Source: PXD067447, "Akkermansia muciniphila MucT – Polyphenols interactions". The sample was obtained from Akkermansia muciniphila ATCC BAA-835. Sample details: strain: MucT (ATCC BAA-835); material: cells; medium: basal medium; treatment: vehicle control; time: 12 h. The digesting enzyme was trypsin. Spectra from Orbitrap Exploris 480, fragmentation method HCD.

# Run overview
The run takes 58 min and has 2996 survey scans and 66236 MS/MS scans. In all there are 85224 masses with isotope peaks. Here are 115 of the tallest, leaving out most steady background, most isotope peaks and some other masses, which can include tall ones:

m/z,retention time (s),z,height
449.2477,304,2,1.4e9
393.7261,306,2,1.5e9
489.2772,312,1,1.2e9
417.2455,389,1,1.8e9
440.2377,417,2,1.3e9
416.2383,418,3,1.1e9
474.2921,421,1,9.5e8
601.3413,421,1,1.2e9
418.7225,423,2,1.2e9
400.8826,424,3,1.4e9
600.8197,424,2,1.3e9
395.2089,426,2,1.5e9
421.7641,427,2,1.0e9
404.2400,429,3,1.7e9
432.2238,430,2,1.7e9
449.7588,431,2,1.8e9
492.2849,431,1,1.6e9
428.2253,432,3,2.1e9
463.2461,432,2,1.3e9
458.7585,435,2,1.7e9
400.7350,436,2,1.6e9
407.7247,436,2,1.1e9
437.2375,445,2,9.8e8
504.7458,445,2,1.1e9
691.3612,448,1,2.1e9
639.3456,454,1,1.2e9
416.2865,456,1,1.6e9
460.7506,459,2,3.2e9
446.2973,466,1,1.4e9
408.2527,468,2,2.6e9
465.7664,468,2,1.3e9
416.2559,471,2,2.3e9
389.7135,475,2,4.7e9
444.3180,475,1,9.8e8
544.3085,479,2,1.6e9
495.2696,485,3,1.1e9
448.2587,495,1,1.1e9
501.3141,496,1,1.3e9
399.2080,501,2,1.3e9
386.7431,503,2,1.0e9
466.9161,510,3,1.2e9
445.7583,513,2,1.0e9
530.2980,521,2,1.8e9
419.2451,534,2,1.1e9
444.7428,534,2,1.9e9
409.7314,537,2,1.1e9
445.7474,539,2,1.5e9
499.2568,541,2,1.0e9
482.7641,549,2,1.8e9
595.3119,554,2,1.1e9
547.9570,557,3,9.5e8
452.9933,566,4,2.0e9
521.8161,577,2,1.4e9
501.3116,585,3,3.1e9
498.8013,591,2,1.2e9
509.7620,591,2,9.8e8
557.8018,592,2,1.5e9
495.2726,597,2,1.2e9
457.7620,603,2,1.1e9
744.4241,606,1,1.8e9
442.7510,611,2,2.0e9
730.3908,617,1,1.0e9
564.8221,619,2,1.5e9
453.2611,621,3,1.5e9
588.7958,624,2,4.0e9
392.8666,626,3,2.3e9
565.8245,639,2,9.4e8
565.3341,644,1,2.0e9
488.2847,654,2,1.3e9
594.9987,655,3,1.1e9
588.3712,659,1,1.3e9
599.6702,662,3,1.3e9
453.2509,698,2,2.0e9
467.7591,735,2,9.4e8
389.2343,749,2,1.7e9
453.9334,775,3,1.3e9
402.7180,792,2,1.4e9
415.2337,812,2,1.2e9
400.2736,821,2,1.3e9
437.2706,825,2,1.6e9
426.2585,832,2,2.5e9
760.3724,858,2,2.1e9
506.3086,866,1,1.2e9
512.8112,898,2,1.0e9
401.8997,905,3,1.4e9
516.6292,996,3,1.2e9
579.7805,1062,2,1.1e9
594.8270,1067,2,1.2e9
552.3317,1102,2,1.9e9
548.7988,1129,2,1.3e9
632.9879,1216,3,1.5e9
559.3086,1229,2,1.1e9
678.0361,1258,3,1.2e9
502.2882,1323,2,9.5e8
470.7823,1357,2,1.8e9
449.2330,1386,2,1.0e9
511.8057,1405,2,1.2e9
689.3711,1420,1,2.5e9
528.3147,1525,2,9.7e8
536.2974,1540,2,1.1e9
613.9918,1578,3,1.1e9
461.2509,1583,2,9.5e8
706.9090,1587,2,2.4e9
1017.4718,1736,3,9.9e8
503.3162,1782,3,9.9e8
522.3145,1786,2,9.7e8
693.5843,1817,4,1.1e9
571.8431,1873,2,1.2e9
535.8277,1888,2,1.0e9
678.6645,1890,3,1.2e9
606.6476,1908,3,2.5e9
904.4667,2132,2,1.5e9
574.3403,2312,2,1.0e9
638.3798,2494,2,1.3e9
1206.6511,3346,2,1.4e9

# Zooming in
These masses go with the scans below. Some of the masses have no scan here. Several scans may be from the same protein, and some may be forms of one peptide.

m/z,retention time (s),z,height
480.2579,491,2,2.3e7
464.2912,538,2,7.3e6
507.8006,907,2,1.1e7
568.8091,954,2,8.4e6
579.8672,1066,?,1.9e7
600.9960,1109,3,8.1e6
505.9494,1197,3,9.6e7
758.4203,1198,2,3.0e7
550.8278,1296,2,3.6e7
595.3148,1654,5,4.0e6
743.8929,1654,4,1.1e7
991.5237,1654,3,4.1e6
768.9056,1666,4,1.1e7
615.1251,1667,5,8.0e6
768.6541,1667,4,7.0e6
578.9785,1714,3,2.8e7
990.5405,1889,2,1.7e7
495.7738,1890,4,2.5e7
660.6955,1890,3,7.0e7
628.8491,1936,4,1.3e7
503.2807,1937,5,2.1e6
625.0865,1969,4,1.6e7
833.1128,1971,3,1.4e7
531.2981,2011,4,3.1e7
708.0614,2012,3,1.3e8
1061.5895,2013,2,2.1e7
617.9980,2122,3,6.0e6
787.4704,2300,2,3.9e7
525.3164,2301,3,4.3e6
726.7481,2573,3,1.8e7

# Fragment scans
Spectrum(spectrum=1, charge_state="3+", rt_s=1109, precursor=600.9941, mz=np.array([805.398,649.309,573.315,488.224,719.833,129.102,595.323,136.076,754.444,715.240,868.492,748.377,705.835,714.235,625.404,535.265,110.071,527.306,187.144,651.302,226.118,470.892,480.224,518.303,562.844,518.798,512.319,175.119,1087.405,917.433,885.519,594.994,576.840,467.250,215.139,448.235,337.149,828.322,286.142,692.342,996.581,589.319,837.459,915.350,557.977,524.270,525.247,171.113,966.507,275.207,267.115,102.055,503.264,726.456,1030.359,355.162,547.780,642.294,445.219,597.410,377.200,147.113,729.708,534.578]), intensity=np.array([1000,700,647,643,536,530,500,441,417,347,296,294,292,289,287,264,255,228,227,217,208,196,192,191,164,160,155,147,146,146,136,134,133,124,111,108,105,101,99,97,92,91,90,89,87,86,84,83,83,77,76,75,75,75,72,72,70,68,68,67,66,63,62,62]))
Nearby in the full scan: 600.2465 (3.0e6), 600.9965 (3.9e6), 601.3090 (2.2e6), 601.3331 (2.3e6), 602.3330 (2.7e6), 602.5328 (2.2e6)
Top hit: ERLLLENKGVNSAAMR
ID confidence: 90%
Interpreted peaks:
m/z 805.398: y8
m/z 649.309: y6
m/z 595.323: parent-NH3³⁺
m/z 754.444: b6
m/z 868.492: b7
m/z 748.377: y7
m/z 625.404: b5
m/z 535.265: y5
m/z 527.306: b9²⁺
m/z 518.303: b9-H2O²⁺
m/z 518.798: b9-NH3²⁺
m/z 512.319: b4
m/z 175.119: y1
m/z 594.994: parent-H2O³⁺
m/z 576.840: b10²⁺
m/z 467.250: y9²⁺
m/z 448.235: y4
m/z 996.581: b8
m/z 524.270: y10²⁺
m/z 102.055: a1
m/z 726.456: a6
m/z 597.410: a5
m/z 377.200: y3

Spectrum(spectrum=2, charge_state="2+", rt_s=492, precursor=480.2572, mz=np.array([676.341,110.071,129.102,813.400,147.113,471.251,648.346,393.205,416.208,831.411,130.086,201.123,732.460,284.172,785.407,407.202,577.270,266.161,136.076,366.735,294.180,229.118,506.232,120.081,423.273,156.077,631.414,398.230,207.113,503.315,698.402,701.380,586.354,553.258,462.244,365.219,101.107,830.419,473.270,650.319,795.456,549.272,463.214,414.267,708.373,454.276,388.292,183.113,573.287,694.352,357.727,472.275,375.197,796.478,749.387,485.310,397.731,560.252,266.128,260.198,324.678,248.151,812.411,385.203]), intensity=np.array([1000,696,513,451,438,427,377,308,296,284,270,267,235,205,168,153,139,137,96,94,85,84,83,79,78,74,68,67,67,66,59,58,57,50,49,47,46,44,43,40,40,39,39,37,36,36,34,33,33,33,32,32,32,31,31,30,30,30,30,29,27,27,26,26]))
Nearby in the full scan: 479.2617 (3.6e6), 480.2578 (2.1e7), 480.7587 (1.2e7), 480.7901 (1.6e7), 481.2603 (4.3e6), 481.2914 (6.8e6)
Top hit: SFRDAVHK
ID confidence: 95%
Interpreted peaks:
m/z 676.341: b6
m/z 110.071: imm. H
m/z 129.102: y1-H2O
m/z 813.400: b7
m/z 147.113: y1
m/z 471.251: parent-H2O²⁺
m/z 648.346: a6
m/z 130.086: y1-NH3
m/z 284.172: y2
m/z 785.407: a7
m/z 407.202: b7²⁺
m/z 577.270: b5
m/z 266.161: y2-H2O
m/z 506.232: b4
m/z 120.081: imm. F
m/z 207.113: a2
m/z 101.107: imm. K
m/z 708.373: y6-NH3
m/z 454.276: y4
Likely co-fragmented peptide: DLTKDKIK, charge 2, m/z 480.79; its peaks: b2 229.118, y2 260.198, y3 388.292, y4 503.315, b5 573.287, y5 631.414, b6 701.380, y6 732.460

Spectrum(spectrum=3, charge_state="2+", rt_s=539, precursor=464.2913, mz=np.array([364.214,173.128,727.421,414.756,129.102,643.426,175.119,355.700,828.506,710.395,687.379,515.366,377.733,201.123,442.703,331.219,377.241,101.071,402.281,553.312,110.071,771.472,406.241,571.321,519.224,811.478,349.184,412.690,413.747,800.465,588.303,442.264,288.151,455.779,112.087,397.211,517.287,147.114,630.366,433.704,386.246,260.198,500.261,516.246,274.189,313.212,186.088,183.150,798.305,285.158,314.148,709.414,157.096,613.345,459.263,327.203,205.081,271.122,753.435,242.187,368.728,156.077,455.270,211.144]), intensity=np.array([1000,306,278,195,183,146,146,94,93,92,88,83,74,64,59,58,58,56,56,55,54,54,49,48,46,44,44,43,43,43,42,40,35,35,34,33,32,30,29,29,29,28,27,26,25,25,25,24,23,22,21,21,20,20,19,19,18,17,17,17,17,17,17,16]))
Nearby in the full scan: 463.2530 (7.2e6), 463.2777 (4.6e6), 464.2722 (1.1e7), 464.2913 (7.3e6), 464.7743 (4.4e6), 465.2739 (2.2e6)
Top hit: VGQQIKVR
ID confidence: 99%
Interpreted peaks:
m/z 414.756: y7²⁺
m/z 129.102: a2
m/z 643.426: y5
m/z 175.119: y1
m/z 828.506: y7
m/z 515.366: y4
m/z 377.733: y6-NH3²⁺
m/z 377.241: b7²⁺
m/z 101.071: imm. Q
m/z 402.281: y3
m/z 771.472: y6
m/z 406.241: y7-NH3²⁺
m/z 811.478: y7-NH3
m/z 455.779: parent-NH3²⁺
m/z 112.087: imm. R-NH3
m/z 386.246: y6²⁺
m/z 274.189: y2
m/z 285.158: b3
m/z 314.148: int GQQ
m/z 157.096: b2

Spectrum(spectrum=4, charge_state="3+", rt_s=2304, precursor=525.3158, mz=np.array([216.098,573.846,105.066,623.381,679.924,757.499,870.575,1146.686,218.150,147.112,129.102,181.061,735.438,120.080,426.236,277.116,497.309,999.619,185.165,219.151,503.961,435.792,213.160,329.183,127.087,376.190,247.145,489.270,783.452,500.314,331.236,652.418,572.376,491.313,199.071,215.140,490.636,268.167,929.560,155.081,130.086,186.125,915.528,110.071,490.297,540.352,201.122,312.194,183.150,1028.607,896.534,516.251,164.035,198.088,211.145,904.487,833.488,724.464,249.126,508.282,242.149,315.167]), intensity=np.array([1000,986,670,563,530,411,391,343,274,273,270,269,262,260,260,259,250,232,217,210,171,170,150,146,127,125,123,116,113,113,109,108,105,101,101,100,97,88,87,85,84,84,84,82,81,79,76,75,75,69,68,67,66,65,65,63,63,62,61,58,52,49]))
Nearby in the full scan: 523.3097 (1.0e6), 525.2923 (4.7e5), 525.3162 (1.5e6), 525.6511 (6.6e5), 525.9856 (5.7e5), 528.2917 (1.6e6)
Top hit: SQLVFELGKQLLAK
ID confidence: 99%
Interpreted peaks:
m/z 216.098: b2
m/z 573.846: y10²⁺
m/z 623.381: y11²⁺
m/z 679.924: y12²⁺
m/z 757.499: y7
m/z 870.575: y8
m/z 1146.686: y10
m/z 218.150: y2
m/z 147.112: y1
m/z 129.102: y1-H2O
m/z 735.438: y13-NH3²⁺
m/z 120.080: imm. F
m/z 277.116: int FE
m/z 999.619: y9
m/z 185.165: int LV-CO
m/z 219.151: int VF-CO
m/z 435.792: y8²⁺
m/z 213.160: int LV
m/z 329.183: b3
m/z 247.145: int VF
m/z 489.270: int LVFE
m/z 500.314: y9²⁺
m/z 331.236: y3
m/z 572.376: y5
m/z 491.313: y9-H2O²⁺
m/z 199.071: b2-NH3
m/z 130.086: y1-NH3
m/z 186.125: int GK
m/z 201.122: y2-NH3
m/z 198.088: b2-H2O
m/z 249.126: int FE-CO
m/z 242.149: int QL

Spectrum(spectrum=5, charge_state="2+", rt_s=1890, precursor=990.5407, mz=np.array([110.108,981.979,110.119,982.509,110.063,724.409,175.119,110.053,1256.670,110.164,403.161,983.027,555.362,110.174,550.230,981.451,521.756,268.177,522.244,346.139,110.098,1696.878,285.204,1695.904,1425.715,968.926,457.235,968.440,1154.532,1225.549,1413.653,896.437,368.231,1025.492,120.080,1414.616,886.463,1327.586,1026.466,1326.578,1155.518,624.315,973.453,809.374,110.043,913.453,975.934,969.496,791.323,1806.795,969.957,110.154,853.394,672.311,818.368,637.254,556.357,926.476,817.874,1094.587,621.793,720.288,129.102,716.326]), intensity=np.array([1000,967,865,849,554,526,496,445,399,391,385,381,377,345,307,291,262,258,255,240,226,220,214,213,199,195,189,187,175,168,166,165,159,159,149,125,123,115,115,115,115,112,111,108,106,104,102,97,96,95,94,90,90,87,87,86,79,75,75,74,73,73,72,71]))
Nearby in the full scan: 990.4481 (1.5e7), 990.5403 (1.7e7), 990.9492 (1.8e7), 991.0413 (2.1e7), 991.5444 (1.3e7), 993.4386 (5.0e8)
Top hit: KRPLNDLQEMAEGLPIR
ID confidence: 90%
Interpreted peaks:
m/z 724.409: b6
m/z 175.119: y1
m/z 1256.670: y11
m/z 555.362: y5
m/z 268.177: b2-NH3
m/z 285.204: b2
m/z 1425.715: b12
m/z 368.231: y3-NH3
m/z 1094.587: b9

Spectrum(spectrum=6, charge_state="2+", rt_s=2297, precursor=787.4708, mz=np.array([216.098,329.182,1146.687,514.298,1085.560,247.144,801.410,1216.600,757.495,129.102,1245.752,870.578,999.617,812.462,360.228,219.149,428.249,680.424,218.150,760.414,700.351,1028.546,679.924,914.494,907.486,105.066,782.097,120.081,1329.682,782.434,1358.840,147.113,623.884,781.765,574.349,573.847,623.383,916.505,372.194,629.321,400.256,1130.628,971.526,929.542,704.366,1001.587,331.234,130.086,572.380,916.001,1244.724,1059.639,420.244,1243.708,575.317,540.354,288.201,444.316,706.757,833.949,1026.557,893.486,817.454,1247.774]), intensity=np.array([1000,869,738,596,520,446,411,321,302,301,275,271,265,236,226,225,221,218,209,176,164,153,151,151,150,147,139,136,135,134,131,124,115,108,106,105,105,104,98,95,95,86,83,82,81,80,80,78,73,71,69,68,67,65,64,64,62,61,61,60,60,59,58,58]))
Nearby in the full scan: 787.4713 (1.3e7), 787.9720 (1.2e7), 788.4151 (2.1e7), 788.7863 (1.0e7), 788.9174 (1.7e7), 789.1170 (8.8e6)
The same neutral mass as scan 4, in a different charge state and at about the same time. Recurring here: that scan's y5, y7, y8, y9, y10, y10²⁺, y11²⁺ and y12²⁺.
Top hit: SQLVFELGKQLLAK
ID confidence: 99%
Interpreted peaks:
m/z 216.098: b2
m/z 329.182: b3
m/z 1146.687: y10
m/z 757.495: y7
m/z 129.102: y1-H2O
m/z 1245.752: y11
m/z 870.578: y8
m/z 999.617: y9
m/z 428.249: b4
m/z 680.424: y12²⁺ isotope
m/z 218.150: y2
m/z 679.924: y12²⁺
m/z 120.081: imm. F
m/z 1358.840: y12
m/z 147.113: y1
m/z 623.884: y11²⁺ isotope
m/z 574.349: y10²⁺ isotope
m/z 573.847: y10²⁺
m/z 623.383: y11²⁺
m/z 400.256: a4
m/z 1130.628: b10
m/z 704.366: b6
m/z 331.234: y3
m/z 130.086: y1-NH3
m/z 572.380: y5
m/z 1243.708: b11
m/z 575.317: b5
m/z 444.316: y4
m/z 817.454: b7
Likely co-fragmented peptide: VFLMGNLTADPELR, charge 2, m/z 788.41; its peaks: b2 247.144, y2 288.201, b3 360.228, y4 514.298, y5 629.321, y7 801.410, y8 914.494, y10 1085.560, y11 1216.600, y12 1329.682

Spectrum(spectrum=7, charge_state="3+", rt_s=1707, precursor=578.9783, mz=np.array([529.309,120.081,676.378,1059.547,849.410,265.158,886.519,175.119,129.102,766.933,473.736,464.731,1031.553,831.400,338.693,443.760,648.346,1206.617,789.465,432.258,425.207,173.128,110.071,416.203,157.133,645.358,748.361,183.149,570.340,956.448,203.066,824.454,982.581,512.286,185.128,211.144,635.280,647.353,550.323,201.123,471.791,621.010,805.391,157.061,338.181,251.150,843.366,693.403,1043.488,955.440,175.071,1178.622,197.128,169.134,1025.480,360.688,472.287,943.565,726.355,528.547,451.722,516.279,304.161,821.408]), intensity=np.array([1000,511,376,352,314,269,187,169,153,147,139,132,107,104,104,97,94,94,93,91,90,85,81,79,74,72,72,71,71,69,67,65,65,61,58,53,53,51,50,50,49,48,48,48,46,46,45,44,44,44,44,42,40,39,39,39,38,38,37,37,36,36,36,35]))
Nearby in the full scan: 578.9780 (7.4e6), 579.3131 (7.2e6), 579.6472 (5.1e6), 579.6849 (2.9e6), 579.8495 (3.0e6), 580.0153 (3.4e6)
Top hit: SDFERLTPLFPKER
ID confidence: 99%
Interpreted peaks:
m/z 529.309: y4
m/z 120.081: imm. F
m/z 676.378: y5
m/z 1059.547: b9
m/z 849.410: b7
m/z 265.158: y4²⁺
m/z 886.519: y7
m/z 175.119: y1
m/z 766.933: y12²⁺
m/z 473.736: b8²⁺
m/z 464.731: b8-H2O²⁺
m/z 1031.553: a9
m/z 831.400: b7-H2O
m/z 338.693: y5²⁺
m/z 443.760: y7²⁺
m/z 1206.617: b10
m/z 789.465: y6
m/z 432.258: y3
m/z 425.207: b7²⁺
m/z 416.203: b7-H2O²⁺
m/z 748.361: b6
m/z 183.149: int PL-CO
m/z 203.066: b2
m/z 824.454: y13²⁺
m/z 512.286: y4-NH3
m/z 211.144: int PL
m/z 635.280: b5
m/z 693.403: y11²⁺
m/z 175.071: a2
m/z 1178.622: a10
m/z 304.161: y2

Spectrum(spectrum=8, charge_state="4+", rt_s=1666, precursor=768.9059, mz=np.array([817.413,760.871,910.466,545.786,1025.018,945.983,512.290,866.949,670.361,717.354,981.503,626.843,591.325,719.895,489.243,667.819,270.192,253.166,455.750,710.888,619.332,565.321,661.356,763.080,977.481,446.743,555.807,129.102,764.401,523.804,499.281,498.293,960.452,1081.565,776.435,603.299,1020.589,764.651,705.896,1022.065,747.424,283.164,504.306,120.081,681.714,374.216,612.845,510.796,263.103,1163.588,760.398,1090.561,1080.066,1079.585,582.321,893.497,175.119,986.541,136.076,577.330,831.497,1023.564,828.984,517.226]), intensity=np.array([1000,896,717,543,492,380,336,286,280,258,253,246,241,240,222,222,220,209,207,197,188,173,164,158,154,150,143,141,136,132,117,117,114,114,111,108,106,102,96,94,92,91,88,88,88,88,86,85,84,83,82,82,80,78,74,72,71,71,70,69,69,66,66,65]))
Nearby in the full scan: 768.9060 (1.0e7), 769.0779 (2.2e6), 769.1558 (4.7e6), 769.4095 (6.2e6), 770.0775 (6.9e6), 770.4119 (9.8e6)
Top hit: LRPHDKYLSAASVISVEDIPAEDYRAR selected as M+1
ID confidence: 99%
Interpreted peaks:
m/z 817.413: y14²⁺
m/z 760.871: y13²⁺
m/z 910.466: y16²⁺
m/z 545.786: y9²⁺
m/z 1025.018: y19²⁺
m/z 945.983: y17²⁺
m/z 512.290: b8²⁺
m/z 866.949: y15²⁺
m/z 670.361: b12²⁺
m/z 717.354: y12²⁺
m/z 981.503: y18²⁺
m/z 626.843: b11²⁺
m/z 591.325: b10²⁺
m/z 719.895: b13²⁺
m/z 489.243: y8²⁺
m/z 667.819: y11²⁺
m/z 270.192: b2
m/z 253.166: b2-NH3
m/z 455.750: b7²⁺
m/z 710.888: b13-H2O²⁺
m/z 619.332: b5
m/z 565.321: y4
m/z 661.356: b18³⁺
m/z 977.481: y8
m/z 446.743: b7-H2O²⁺
m/z 555.807: b9²⁺
m/z 764.401: parent-NH3⁴⁺
m/z 960.452: y8-NH3
m/z 1081.565: y20²⁺
m/z 776.435: b14²⁺
m/z 603.299: y10²⁺
m/z 764.651: parent-NH3⁴⁺ isotope
m/z 747.424: b6
m/z 283.164: y4²⁺
m/z 504.306: b4
m/z 374.216: b6²⁺
m/z 1090.561: y9
m/z 582.321: b10-H2O²⁺
m/z 175.119: y1
m/z 136.076: imm. Y

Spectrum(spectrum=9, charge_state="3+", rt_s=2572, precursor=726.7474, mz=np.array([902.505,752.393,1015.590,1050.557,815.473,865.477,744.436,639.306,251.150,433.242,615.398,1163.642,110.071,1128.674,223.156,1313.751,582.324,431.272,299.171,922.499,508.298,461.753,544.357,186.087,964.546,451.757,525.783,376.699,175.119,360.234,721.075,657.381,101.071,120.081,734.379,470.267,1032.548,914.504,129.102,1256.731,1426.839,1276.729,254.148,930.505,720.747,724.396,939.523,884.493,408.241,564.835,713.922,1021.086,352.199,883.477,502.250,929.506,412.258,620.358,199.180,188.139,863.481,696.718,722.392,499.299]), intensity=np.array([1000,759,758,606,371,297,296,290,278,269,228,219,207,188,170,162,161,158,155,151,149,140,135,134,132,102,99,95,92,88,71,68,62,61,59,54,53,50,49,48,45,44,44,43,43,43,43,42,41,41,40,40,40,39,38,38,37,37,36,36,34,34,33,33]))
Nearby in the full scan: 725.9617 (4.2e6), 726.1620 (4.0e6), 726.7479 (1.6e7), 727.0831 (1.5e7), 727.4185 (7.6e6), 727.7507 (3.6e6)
Top hit: HLTTGEIIGQILSAEAIAGKR
ID confidence: 99%
Interpreted peaks:
m/z 902.505: y9
m/z 752.393: b7
m/z 1015.590: y10
m/z 1050.557: b10
m/z 815.473: y8
m/z 865.477: b8
m/z 744.436: y7
m/z 639.306: b6
m/z 251.150: b2
m/z 433.242: b8²⁺
m/z 615.398: y6
m/z 1163.642: b11
m/z 110.071: imm. H
m/z 1128.674: y11
m/z 223.156: a2
m/z 1313.751: y13
m/z 582.324: b11²⁺
m/z 431.272: y4
m/z 299.171: int IGQ
m/z 922.499: b9
m/z 508.298: y10²⁺
m/z 461.753: b9²⁺
m/z 544.357: y5
m/z 186.087: int GQ
m/z 964.546: y19²⁺
m/z 451.757: y9²⁺
m/z 525.783: b10²⁺
m/z 376.699: b7²⁺
m/z 175.119: y1
m/z 360.234: y3
m/z 721.075: parent-NH3³⁺
m/z 657.381: y13²⁺
m/z 101.071: imm. Q
m/z 734.379: b7-H2O
m/z 1032.548: b10-H2O
m/z 1256.731: y12
m/z 1426.839: y14
m/z 1276.729: b12
m/z 720.747: parent-H2O³⁺
m/z 724.396: a7
m/z 884.493: y9-H2O
m/z 408.241: y8²⁺
m/z 564.835: y11²⁺
m/z 713.922: y14²⁺
m/z 1021.086: y20²⁺
m/z 352.199: b3
m/z 929.506: b19-H2O²⁺
m/z 412.258: int IIGQ
m/z 620.358: y12-NH3²⁺

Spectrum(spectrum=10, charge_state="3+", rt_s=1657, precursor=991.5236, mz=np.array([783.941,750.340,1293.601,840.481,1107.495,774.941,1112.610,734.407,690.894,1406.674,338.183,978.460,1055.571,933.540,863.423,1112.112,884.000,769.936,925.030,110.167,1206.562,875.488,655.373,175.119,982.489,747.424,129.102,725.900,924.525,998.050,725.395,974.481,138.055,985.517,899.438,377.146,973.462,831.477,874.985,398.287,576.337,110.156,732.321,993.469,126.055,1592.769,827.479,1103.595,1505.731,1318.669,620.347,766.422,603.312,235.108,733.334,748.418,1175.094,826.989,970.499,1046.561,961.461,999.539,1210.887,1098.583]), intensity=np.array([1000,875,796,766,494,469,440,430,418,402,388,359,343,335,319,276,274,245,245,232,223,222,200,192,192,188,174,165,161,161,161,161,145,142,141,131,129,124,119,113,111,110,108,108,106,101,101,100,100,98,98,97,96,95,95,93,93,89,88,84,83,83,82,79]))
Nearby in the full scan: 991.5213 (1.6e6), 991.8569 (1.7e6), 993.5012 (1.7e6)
Top hit: KLRPHDKYLSAASVISVEDIPAEDYR
ID confidence: 99%
Interpreted peaks:
m/z 783.941: b14²⁺
m/z 750.340: y6
m/z 1293.601: y11
m/z 840.481: b15²⁺
m/z 1107.495: y9
m/z 774.941: b14-H2O²⁺
m/z 1112.610: b20²⁺ isotope
m/z 734.407: b13²⁺
m/z 690.894: b12²⁺
m/z 1406.674: y12
m/z 338.183: y2
m/z 978.460: y8
m/z 1055.571: b19²⁺
m/z 933.540: b17²⁺
m/z 863.423: y7
m/z 1112.112: b20²⁺
m/z 884.000: b16²⁺
m/z 925.030: b17-NH3²⁺
m/z 1206.562: y10
m/z 875.488: b16-NH3²⁺
m/z 655.373: b11²⁺
m/z 175.119: y1
m/z 747.424: b6
m/z 725.900: b13-NH3²⁺
m/z 924.525: b17-H2O²⁺
m/z 998.050: b18²⁺
m/z 725.395: b13-H2O²⁺
m/z 985.517: parent-H2O³⁺
m/z 831.477: b15-H2O²⁺
m/z 874.985: b16-H2O²⁺
m/z 398.287: b3
m/z 576.337: b9²⁺
m/z 732.321: y6-H2O
m/z 1592.769: y14
m/z 1103.595: b20-NH3²⁺
m/z 1505.731: y13
m/z 1046.561: b19-H2O²⁺

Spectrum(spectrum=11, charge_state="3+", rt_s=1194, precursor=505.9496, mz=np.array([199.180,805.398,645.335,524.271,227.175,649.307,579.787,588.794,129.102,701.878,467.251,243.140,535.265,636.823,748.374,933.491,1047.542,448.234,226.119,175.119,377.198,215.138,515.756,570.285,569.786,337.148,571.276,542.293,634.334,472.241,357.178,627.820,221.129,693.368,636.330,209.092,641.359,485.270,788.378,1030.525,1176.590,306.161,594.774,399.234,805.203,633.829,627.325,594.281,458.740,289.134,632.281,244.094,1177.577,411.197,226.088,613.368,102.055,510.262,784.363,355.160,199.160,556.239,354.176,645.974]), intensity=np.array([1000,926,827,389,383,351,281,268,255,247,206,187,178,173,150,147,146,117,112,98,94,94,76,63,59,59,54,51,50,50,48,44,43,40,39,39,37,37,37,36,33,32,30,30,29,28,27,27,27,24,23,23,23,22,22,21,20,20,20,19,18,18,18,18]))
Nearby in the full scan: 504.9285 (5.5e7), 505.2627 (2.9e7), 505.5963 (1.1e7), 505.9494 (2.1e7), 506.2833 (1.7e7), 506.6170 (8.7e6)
Compared with scan 1, this peptide measures about 285.13 Da lighter. The peaks in common include scan 1's y3, y4, y5, y6, y7, y8, y9²⁺ and y10²⁺.
Top hit: LLLENKGVNSAAMR
ID confidence: 99%
Interpreted peaks:
m/z 199.180: a2
m/z 805.398: y8
m/z 645.335: y12²⁺
m/z 524.271: y10²⁺
m/z 227.175: b2
m/z 649.307: y6
m/z 579.787: y11-H2O²⁺
m/z 588.794: y11²⁺
m/z 701.878: y13²⁺
m/z 467.251: y9²⁺
m/z 535.265: y5
m/z 636.823: y12-NH3²⁺
m/z 748.374: y7
m/z 933.491: y9
m/z 1047.542: y10
m/z 448.234: y4
m/z 175.119: y1
m/z 377.198: y3
m/z 515.756: y10-NH3²⁺
m/z 357.178: int LEN
m/z 693.368: y13-NH3²⁺
m/z 636.330: y12-H2O²⁺
m/z 485.270: int LENK
m/z 788.378: y8-NH3
m/z 306.161: y2
m/z 399.234: int NKGV
m/z 458.740: y9-NH3²⁺
m/z 289.134: y2-NH3
m/z 632.281: y6-NH3
m/z 244.094: int EN
m/z 102.055: imm. E

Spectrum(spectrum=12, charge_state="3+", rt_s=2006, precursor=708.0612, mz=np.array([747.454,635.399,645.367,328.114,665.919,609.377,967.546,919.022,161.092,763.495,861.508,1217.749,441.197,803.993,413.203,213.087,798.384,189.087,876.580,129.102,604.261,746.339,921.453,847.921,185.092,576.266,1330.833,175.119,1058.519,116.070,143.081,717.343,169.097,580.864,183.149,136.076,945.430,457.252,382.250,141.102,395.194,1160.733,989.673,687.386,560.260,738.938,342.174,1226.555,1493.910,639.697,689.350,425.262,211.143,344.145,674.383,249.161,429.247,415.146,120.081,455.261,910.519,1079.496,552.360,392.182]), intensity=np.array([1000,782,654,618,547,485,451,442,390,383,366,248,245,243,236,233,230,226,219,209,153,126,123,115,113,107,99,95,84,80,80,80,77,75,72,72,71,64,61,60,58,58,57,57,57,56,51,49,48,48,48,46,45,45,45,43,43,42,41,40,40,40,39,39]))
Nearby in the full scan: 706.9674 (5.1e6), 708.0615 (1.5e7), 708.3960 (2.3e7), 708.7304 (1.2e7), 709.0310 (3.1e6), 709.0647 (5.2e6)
Top hit: TSPDDIYLGGNLIKPLHLR
ID confidence: 99%
Interpreted peaks:
m/z 747.454: y13²⁺
m/z 635.399: y5
m/z 645.367: y17³⁺
m/z 328.114: int PDD
m/z 665.919: y12²⁺
m/z 609.377: y11²⁺
m/z 967.546: y17²⁺
m/z 919.022: y16²⁺
m/z 161.092: a2
m/z 763.495: y6
m/z 861.508: y15²⁺
m/z 1217.749: y11
m/z 441.197: int PDDI
m/z 803.993: y14²⁺
m/z 213.087: int PD
m/z 189.087: b2
m/z 876.580: y7
m/z 604.261: int PDDIY
m/z 185.092: int SP
m/z 1330.833: y12
m/z 175.119: y1
m/z 717.343: int PDDIYL
m/z 580.864: y10²⁺
m/z 183.149: int PL-CO
m/z 136.076: imm. Y
m/z 382.250: y6²⁺
m/z 1160.733: y10
m/z 989.673: y8
m/z 738.938: y13-NH3²⁺
m/z 1493.910: y13
m/z 425.262: y3
m/z 211.143: int PL
m/z 344.145: int DDI
m/z 674.383: y18³⁺
m/z 415.146: int SPDD
m/z 552.360: y9²⁺
m/z 392.182: int DIY

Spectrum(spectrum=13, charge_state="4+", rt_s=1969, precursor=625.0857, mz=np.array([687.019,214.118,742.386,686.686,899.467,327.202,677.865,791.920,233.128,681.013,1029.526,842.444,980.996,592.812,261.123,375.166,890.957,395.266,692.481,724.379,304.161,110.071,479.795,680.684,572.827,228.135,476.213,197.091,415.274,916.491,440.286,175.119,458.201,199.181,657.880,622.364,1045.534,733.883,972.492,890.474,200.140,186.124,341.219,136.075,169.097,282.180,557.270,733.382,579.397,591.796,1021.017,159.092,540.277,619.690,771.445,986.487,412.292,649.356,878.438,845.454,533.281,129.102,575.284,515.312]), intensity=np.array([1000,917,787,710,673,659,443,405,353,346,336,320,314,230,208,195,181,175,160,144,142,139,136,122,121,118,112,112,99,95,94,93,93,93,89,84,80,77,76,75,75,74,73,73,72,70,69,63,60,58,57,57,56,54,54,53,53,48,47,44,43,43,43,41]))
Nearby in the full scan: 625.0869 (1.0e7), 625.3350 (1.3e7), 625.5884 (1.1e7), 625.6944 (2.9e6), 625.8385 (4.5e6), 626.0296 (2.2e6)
Top hit: VNLIPYNTVEGLPWKRPSEER
ID confidence: 99%
Interpreted peaks:
m/z 687.019: y17³⁺ isotope
m/z 214.118: b2
m/z 742.386: y12²⁺
m/z 686.686: y17³⁺
m/z 899.467: y15²⁺
m/z 327.202: b3
m/z 677.865: y11²⁺
m/z 791.920: y13²⁺
m/z 233.128: int PY-CO
m/z 1029.526: y17²⁺
m/z 842.444: y14²⁺
m/z 980.996: y16²⁺
m/z 592.812: y9²⁺
m/z 261.123: int PY
m/z 375.166: int PYN
m/z 890.957: y15-NH3²⁺
m/z 724.379: y18³⁺
m/z 304.161: y2
m/z 228.135: int NL
m/z 476.213: int PYNT
m/z 197.091: b2-NH3
m/z 440.286: b4
m/z 175.119: y1
m/z 733.883: y12-H2O²⁺ isotope
m/z 972.492: y16-NH3²⁺
m/z 200.140: int NL-CO
m/z 186.124: a2
m/z 341.219: int NLI
m/z 136.075: imm. Y
m/z 733.382: y12-H2O²⁺
m/z 1021.017: y17-NH3²⁺
m/z 159.092: imm. W
m/z 412.292: a4
m/z 649.356: y10²⁺
m/z 575.284: int PYNTV

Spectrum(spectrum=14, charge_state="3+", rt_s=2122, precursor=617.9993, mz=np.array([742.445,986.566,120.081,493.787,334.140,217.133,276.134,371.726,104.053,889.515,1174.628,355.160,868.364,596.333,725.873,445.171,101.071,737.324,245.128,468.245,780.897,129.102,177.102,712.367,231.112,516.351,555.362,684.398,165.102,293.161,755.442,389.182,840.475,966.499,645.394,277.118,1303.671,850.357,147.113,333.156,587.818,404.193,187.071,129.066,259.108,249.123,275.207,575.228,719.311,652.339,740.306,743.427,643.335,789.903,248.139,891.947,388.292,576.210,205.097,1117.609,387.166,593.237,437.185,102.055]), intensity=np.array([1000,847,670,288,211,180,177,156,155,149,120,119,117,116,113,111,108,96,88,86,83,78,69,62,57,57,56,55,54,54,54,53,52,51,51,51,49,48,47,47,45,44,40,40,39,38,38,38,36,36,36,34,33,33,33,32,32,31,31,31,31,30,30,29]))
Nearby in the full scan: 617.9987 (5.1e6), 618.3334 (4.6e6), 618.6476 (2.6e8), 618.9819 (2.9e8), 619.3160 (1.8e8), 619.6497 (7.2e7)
Top hit: RPLNDLQEMAEGLPIR
ID confidence: 90%
Interpreted peaks:
m/z 104.053: imm. M
m/z 101.071: imm. Q
m/z 555.362: y5
m/z 684.398: y6
m/z 755.442: y7
m/z 966.499: b8
m/z 102.055: imm. E
Likely co-fragmented peptide: AGFQFEGMPFPEQLKK, charge 3, m/z 618.65; its peaks: b2 129.066, y1 147.113, y2 275.207, b3 276.134, y3 388.292, b4 404.193, y4 516.351, y5 645.394, b7 737.324, y6 742.445, b8 868.364, y7 889.515, y8 986.566, y9 1117.609, y10 1174.628, y11 1303.671

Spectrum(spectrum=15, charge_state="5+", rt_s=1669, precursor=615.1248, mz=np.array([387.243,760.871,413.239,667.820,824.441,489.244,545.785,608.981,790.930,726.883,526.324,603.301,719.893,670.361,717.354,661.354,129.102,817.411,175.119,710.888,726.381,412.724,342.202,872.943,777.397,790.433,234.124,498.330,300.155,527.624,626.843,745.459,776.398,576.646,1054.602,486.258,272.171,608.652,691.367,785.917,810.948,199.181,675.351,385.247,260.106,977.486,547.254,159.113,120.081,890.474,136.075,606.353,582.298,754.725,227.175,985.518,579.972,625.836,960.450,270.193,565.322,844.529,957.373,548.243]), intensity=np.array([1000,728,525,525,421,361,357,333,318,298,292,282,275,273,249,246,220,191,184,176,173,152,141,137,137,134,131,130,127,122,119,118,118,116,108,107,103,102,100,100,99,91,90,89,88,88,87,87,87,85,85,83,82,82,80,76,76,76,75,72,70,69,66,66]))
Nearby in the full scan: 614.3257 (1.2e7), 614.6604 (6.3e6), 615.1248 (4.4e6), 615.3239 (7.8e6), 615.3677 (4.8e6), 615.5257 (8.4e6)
Top hit: LRPHDKYLSAASVISVEDIPAEDYRAR
ID confidence: 90%
Interpreted peaks:
m/z 760.871: y13²⁺
m/z 667.820: y11²⁺
m/z 489.244: y8²⁺
m/z 545.785: y9²⁺
m/z 603.301: y10²⁺
m/z 719.893: b13²⁺
m/z 670.361: b12²⁺
m/z 717.354: y12²⁺
m/z 661.354: b18³⁺
m/z 817.411: y14²⁺
m/z 175.119: y1
m/z 710.888: b13-H2O²⁺
m/z 626.843: b11²⁺
m/z 810.948: b15-H2O²⁺
m/z 977.486: y8
m/z 136.075: imm. Y
m/z 960.450: y8-NH3
m/z 270.193: b2
m/z 565.322: y4

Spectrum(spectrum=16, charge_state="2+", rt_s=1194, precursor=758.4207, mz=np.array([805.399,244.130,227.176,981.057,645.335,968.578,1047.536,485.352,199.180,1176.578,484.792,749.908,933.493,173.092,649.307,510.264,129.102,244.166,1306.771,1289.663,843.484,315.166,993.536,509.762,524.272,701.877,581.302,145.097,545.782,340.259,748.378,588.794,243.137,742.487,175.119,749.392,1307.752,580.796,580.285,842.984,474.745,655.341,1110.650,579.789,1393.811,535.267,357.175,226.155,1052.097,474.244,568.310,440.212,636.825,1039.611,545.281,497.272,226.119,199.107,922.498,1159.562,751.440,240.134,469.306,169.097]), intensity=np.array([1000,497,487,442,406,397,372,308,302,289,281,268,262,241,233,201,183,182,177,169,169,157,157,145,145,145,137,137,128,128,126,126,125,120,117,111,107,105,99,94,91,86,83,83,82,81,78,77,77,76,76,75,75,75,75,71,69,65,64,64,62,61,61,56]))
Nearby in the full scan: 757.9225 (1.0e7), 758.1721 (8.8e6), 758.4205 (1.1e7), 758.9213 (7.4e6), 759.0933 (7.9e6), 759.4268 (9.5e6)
Same neutral mass as scan 11, in a different charge state and at about the same time. The peaks in common include scan 11's y7, y8, y9, y10, y10²⁺, y11²⁺, y12²⁺ and y13²⁺.
Top hit: LLLENKGVNSAAMR
ID confidence: 99%
Interpreted peaks:
m/z 805.399: y8
m/z 227.176: b2
m/z 645.335: y12²⁺
m/z 1047.536: y10
m/z 199.180: a2
m/z 1176.578: y11
m/z 749.908: parent-NH3²⁺
m/z 933.493: y9
m/z 649.307: y6
m/z 1289.663: y12
m/z 524.272: y10²⁺
m/z 701.877: y13²⁺
m/z 340.259: b3
m/z 748.378: y7
m/z 588.794: y11²⁺
m/z 175.119: y1
m/z 580.285: y11-NH3²⁺
m/z 579.789: y11-H2O²⁺
m/z 535.267: y5
m/z 357.175: int LEN
m/z 636.825: y12-NH3²⁺
m/z 1159.562: y11-NH3
m/z 751.440: b7-NH3
m/z 469.306: b4
Likely co-fragmented peptide: TAAAPAAAEKSPVAAPESAVPKLK, charge 3, m/z 759.10; its peaks: b2 173.092, b3 244.130, b4 315.166, y7 742.487, y9 968.578, y10 1039.611, y11 1110.650, y13 1306.771, y14 1393.811

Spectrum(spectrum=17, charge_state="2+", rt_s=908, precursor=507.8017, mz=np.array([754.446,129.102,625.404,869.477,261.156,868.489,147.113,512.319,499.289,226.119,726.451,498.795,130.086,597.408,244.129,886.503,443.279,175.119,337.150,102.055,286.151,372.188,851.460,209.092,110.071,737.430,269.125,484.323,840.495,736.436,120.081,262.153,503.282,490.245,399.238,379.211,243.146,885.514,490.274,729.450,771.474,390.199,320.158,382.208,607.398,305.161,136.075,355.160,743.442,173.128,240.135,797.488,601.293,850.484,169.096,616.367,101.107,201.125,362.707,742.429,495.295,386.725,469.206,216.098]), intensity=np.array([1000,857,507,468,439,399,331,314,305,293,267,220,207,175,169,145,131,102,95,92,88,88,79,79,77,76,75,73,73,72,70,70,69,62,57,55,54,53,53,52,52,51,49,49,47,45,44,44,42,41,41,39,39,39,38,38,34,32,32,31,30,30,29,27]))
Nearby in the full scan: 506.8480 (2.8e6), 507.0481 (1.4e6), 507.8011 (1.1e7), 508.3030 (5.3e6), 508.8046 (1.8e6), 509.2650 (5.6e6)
Against scan 1, this peptide measures about 786.37 Da lighter. The peaks in common include that scan's b4, b5, b6 and b7.
Top hit: ERLLLENK
ID confidence: 99%
Interpreted peaks:
m/z 754.446: b6
m/z 129.102: y1-H2O
m/z 625.404: b5
m/z 261.156: y2
m/z 868.489: b7
m/z 147.113: y1
m/z 512.319: b4
m/z 499.289: parent-NH3²⁺
m/z 726.451: a6
m/z 498.795: parent-H2O²⁺
m/z 130.086: y1-NH3
m/z 597.408: a5
m/z 244.129: y2-NH3
m/z 443.279: y7²⁺
m/z 102.055: a1
m/z 286.151: b2
m/z 372.188: y3-H2O
m/z 851.460: b7-NH3
m/z 269.125: b2-NH3
m/z 484.323: a4
m/z 840.495: a7
m/z 736.436: b6-H2O
m/z 503.282: y4
m/z 399.238: b3
m/z 243.146: y2-H2O
m/z 729.450: y6
m/z 390.199: y3
m/z 382.208: b3-NH3
m/z 607.398: b5-H2O
m/z 850.484: b7-H2O
m/z 616.367: y5
m/z 101.107: imm. K
m/z 495.295: b4-NH3

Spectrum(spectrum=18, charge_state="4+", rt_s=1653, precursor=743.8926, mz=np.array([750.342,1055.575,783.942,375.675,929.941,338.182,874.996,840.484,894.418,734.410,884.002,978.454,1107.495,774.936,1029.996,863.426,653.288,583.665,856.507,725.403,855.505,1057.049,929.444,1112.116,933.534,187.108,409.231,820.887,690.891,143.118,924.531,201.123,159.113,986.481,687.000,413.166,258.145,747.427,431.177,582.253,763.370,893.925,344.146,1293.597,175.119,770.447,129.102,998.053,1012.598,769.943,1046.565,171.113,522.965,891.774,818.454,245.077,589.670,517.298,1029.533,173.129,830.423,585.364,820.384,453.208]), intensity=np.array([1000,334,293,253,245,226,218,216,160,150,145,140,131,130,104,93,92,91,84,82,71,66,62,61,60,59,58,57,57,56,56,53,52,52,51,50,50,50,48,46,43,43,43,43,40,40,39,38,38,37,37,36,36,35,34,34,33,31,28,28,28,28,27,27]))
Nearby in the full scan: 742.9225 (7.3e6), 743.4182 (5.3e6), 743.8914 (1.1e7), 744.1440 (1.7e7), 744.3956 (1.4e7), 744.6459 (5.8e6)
The same neutral mass as scan 10, at another charge and at about the same time. Recurring here: scan 10's b20²⁺, y1, y2, y6, y7, y8, y9 and y11.
Top hit: KLRPHDKYLSAASVISVEDIPAEDYR
ID confidence: 99%
Interpreted peaks:
m/z 750.342: y6
m/z 1055.575: b19²⁺
m/z 783.942: b14²⁺
m/z 375.675: y6²⁺
m/z 338.182: y2
m/z 874.996: b16-H2O²⁺
m/z 840.484: b15²⁺
m/z 734.410: b13²⁺
m/z 884.002: b16²⁺
m/z 978.454: y8
m/z 1107.495: y9
m/z 774.936: b14-H2O²⁺
m/z 863.426: y7
m/z 653.288: y5
m/z 725.403: b13-H2O²⁺
m/z 1112.116: b20²⁺
m/z 933.534: b17²⁺
m/z 187.108: int SV
m/z 690.891: b12²⁺
m/z 924.531: b17-H2O²⁺
m/z 201.123: int LS
m/z 159.113: int SV-CO
m/z 413.166: int PAED
m/z 258.145: int ASV
m/z 747.427: b6
m/z 431.177: int SVED
m/z 582.253: y4
m/z 344.146: int VED
m/z 1293.597: y11
m/z 175.119: y1
m/z 998.053: b18²⁺
m/z 1046.565: b19-H2O²⁺
m/z 522.965: b14³⁺
m/z 245.077: int ED
m/z 589.670: b16³⁺
m/z 173.129: int LS-CO
m/z 453.208: y3

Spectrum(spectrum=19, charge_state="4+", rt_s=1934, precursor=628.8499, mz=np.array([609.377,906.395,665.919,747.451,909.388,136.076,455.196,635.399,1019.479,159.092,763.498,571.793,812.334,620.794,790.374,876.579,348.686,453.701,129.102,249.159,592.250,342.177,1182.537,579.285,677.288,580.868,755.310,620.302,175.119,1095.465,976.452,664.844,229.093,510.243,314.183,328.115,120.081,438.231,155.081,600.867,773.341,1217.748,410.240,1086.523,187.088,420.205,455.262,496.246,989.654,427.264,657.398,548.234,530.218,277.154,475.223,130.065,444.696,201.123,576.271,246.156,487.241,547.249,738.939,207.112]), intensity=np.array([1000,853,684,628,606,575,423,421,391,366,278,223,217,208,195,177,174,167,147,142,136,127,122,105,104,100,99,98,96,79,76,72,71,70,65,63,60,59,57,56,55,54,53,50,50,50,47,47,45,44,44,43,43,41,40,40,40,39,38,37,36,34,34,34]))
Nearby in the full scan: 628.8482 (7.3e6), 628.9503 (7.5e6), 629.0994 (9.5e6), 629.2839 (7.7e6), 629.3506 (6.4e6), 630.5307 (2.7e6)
Against scan 12, this peptide measures about 390.21 Da heavier. Shared peaks include scan 12's y6, y7, y8, y10²⁺, y11, y11²⁺, y12²⁺ and y13²⁺. Shifted by that mass: that scan's b2 to 579.285 (b5 here).
Top hit: SFRTSPDDIYLGGNLIKPLHLR
ID confidence: 99%
Interpreted peaks:
m/z 609.377: y11²⁺
m/z 906.395: b8
m/z 665.919: y12²⁺
m/z 747.451: y13²⁺
m/z 136.076: imm. Y
m/z 635.399: y5
m/z 1019.479: b9
m/z 763.498: y6
m/z 876.579: y7
m/z 453.701: b8²⁺
m/z 249.159: int IY-CO
m/z 342.177: int LGGN
m/z 1182.537: b10
m/z 579.285: b5
m/z 580.868: y10²⁺
m/z 175.119: y1
m/z 229.093: int GGN
m/z 510.243: b9²⁺
m/z 328.115: int PDD
m/z 120.081: imm. F
m/z 600.867: y11-NH3²⁺
m/z 1217.748: y11
m/z 989.654: y8
m/z 277.154: int IY
m/z 444.696: b8-H2O²⁺
m/z 738.939: y13-NH3²⁺
m/z 207.112: a2
Likely co-fragmented peptide: DKDGNFIWPGYGDNMR, charge 3, m/z 628.95; its peaks: y3 420.205, b5 530.218, y5 592.250, b6 677.288, y6 755.310, b7 790.374, y7 812.334, y8 909.388, b8 976.452, y9 1095.465

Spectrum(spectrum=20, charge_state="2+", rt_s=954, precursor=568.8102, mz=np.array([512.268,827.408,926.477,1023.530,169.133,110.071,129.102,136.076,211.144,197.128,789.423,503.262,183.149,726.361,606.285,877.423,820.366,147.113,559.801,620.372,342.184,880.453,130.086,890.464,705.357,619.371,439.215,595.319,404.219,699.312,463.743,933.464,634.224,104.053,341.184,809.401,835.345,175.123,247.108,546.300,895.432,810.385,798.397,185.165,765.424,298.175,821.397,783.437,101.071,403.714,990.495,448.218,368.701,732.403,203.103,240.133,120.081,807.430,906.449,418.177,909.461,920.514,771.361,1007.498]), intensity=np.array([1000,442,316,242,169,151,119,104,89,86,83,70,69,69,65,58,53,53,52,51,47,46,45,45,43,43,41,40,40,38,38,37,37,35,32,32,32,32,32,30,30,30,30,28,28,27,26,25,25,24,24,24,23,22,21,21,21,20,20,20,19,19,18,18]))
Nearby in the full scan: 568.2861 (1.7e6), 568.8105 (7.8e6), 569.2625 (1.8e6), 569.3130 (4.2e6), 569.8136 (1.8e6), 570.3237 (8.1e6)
Top hit: IPVTMRYEK
ID confidence: 99%
Interpreted peaks:
m/z 512.268: y8²⁺
m/z 827.408: y6
m/z 926.477: y7
m/z 1023.530: y8
m/z 169.133: int PV-CO
m/z 129.102: y1-H2O
m/z 136.076: imm. Y
m/z 211.144: b2
m/z 197.128: int PV
m/z 503.262: y8-H2O²⁺
m/z 183.149: a2
m/z 726.361: y5
m/z 147.113: y1
m/z 559.801: parent-H2O²⁺
m/z 130.086: y1-NH3
m/z 439.215: y3
m/z 595.319: y4
m/z 463.743: y7²⁺
m/z 104.053: imm. M
m/z 809.401: y6-H2O
m/z 810.385: y6-NH3
m/z 298.175: int PVT
Likely co-fragmented peptide: QYMDNYTGSVNEKR, charge 3, m/z 568.93; its peaks: y4 546.300, y6 732.403, y7 789.423, y8 890.464

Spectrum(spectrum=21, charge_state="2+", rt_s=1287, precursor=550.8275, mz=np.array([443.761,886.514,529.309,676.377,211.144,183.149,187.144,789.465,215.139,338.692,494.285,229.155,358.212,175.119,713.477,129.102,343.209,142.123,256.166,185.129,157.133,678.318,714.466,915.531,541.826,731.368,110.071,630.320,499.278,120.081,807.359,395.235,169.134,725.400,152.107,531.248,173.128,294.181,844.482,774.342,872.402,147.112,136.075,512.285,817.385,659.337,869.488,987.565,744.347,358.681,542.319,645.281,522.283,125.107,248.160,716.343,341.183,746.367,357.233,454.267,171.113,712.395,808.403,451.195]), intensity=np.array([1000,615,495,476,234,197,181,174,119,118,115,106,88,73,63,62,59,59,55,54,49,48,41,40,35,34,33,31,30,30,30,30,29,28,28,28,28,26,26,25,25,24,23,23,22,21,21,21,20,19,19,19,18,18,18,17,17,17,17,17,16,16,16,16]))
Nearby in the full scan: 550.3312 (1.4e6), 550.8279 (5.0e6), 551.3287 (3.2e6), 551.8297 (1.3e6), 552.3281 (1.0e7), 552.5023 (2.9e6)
Compared with scan 7, the neutral mass is about 634.27 Da lighter. Recurring here: scan 7's y1, y4, y5, y5²⁺, y6, y7 and y7²⁺. Shifted by that mass: scan 7's b7 to 215.139 (b2 here).
Top hit: LTPLFPKER
ID confidence: 99%
Interpreted peaks:
m/z 443.761: y7²⁺
m/z 886.514: y7
m/z 529.309: y4
m/z 676.377: y5
m/z 211.144: int PL
m/z 183.149: int PL-CO
m/z 187.144: a2
m/z 789.465: y6
m/z 215.139: b2
m/z 338.692: y5²⁺
m/z 494.285: y8²⁺
m/z 358.212: int PLF
m/z 175.119: y1
m/z 541.826: parent-H2O²⁺
m/z 120.081: imm. F
m/z 395.235: y6²⁺
m/z 294.181: b3-H2O
m/z 512.285: y4-NH3
m/z 869.488: y7-NH3
m/z 987.565: y8
m/z 542.319: parent-NH3²⁺

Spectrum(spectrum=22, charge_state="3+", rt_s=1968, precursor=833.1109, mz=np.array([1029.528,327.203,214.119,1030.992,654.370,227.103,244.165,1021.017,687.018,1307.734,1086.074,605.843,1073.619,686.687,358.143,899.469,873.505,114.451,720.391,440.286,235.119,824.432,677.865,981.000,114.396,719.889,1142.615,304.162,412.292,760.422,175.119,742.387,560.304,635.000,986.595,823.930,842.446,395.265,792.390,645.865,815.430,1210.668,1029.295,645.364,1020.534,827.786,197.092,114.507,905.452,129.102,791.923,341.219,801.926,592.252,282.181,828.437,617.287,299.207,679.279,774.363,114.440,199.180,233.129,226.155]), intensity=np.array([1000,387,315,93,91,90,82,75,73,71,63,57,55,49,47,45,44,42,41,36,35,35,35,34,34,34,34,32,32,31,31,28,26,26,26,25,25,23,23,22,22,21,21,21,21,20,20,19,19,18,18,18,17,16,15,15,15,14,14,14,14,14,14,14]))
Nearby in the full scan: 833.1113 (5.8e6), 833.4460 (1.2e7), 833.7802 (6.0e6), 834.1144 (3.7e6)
The same neutral mass as scan 13, at another charge and at about the same time. Shared peaks include scan 13's y2, y11²⁺, y12²⁺, y13²⁺, y14²⁺, y15²⁺, y16²⁺ and y17²⁺.
Top hit: VNLIPYNTVEGLPWKRPSEER
ID confidence: 99%
Interpreted peaks:
m/z 1029.528: y17²⁺
m/z 327.203: b3
m/z 214.119: b2
m/z 1021.017: y17-NH3²⁺
m/z 1086.074: y18²⁺
m/z 899.469: y15²⁺
m/z 440.286: b4
m/z 677.865: y11²⁺
m/z 981.000: y16²⁺
m/z 1142.615: y19²⁺
m/z 304.162: y2
m/z 412.292: a4
m/z 175.119: y1
m/z 742.387: y12²⁺
m/z 842.446: y14²⁺
m/z 197.092: b2-NH3
m/z 791.923: y13²⁺
m/z 341.219: int NLI
m/z 617.287: y5
m/z 299.207: a3

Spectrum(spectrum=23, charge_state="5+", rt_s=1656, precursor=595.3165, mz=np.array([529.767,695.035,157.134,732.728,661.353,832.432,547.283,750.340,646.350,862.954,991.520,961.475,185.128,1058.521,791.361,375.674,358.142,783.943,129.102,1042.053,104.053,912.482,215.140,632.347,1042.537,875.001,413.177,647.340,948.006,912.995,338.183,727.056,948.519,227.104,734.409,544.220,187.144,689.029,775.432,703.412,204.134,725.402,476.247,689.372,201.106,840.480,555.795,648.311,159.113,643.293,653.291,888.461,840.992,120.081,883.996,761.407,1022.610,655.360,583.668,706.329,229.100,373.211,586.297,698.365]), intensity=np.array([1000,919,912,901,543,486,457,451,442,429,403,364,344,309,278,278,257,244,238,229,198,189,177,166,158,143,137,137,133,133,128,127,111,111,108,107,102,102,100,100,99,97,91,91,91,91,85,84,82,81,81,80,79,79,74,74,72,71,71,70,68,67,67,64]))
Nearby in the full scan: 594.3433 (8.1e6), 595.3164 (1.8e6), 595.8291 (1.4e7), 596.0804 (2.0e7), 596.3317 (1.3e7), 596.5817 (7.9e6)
The same neutral mass as scan 10, at another charge and at about the same time. The peaks in common include scan 10's b11²⁺, b13²⁺, b14²⁺, b15²⁺, b16²⁺, y2 and y6.
Top hit: KLRPHDKYLSAASVISVEDIPAEDYR
ID confidence: 90%
Interpreted peaks:
m/z 750.340: y6
m/z 991.520: parent³⁺
m/z 375.674: y6²⁺
m/z 783.943: b14²⁺
m/z 875.001: b16-H2O²⁺
m/z 338.183: y2
m/z 227.104: y3²⁺
m/z 734.409: b13²⁺
m/z 775.432: b14-NH3²⁺
m/z 725.402: b13-H2O²⁺
m/z 840.480: b15²⁺
m/z 653.291: y5
m/z 883.996: b16²⁺
m/z 655.360: b11²⁺

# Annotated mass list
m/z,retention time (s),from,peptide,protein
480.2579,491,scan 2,SFRDAVHK,rlmN
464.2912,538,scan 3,VGQQIKVR,rho
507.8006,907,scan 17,ERLLLENK,rho
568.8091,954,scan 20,IPVTMRYEK,rlmN
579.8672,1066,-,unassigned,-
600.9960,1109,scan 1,ERLLLENKGVNSAAMR,rho
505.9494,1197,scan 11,LLLENKGVNSAAMR,rho
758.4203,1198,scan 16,LLLENKGVNSAAMR,rho
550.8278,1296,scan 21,LTPLFPKER,rho
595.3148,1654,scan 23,KLRPHDKYLSAASVISVEDIPAEDYR,rho
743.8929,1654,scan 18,KLRPHDKYLSAASVISVEDIPAEDYR,rho
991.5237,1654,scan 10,KLRPHDKYLSAASVISVEDIPAEDYR,rho
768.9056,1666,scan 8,LRPHDKYLSAASVISVEDIPAEDYRAR selected as M+1,rho
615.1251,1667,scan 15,LRPHDKYLSAASVISVEDIPAEDYRAR,rho
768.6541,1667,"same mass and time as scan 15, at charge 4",LRPHDKYLSAASVISVEDIPAEDYRAR,rho
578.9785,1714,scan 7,SDFERLTPLFPKER,rho
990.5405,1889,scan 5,KRPLNDLQEMAEGLPIR,rho
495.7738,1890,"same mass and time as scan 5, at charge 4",KRPLNDLQEMAEGLPIR,rho
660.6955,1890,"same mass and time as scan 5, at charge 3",KRPLNDLQEMAEGLPIR,rho
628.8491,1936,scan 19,SFRTSPDDIYLGGNLIKPLHLR,rho
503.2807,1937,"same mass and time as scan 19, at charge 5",SFRTSPDDIYLGGNLIKPLHLR,rho
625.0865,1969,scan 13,VNLIPYNTVEGLPWKRPSEER,rlmN
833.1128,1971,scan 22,VNLIPYNTVEGLPWKRPSEER,rlmN
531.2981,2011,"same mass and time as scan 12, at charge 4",TSPDDIYLGGNLIKPLHLR,rho
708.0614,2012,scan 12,TSPDDIYLGGNLIKPLHLR,rho
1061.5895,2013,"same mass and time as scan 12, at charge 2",TSPDDIYLGGNLIKPLHLR,rho
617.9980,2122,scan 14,RPLNDLQEMAEGLPIR,rho
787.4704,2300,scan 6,SQLVFELGKQLLAK,rho
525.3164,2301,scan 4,SQLVFELGKQLLAK,rho
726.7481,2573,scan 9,HLTTGEIIGQILSAEAIAGKR,rlmN

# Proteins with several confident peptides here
- Scans 1, 3, 4, 5, 6, 7, 8, 10, 11, 12, 14, 15, 16, 17, 18, 19, 21 and 23: 13 peptides of Transcription termination factor Rho (rho, B2UR37). These scans cover residues 67-83, 91-104, 130-159 and 162-217 of its 474 residues.
- Scans 2, 9, 13, 20 and 22: 4 peptides of Probable dual-specificity RNA methyltransferase RlmN (rlmN, B2UNF2). These scans cover residues 138-158, 293-313, 316-323 and 326-334 of its 359 residues.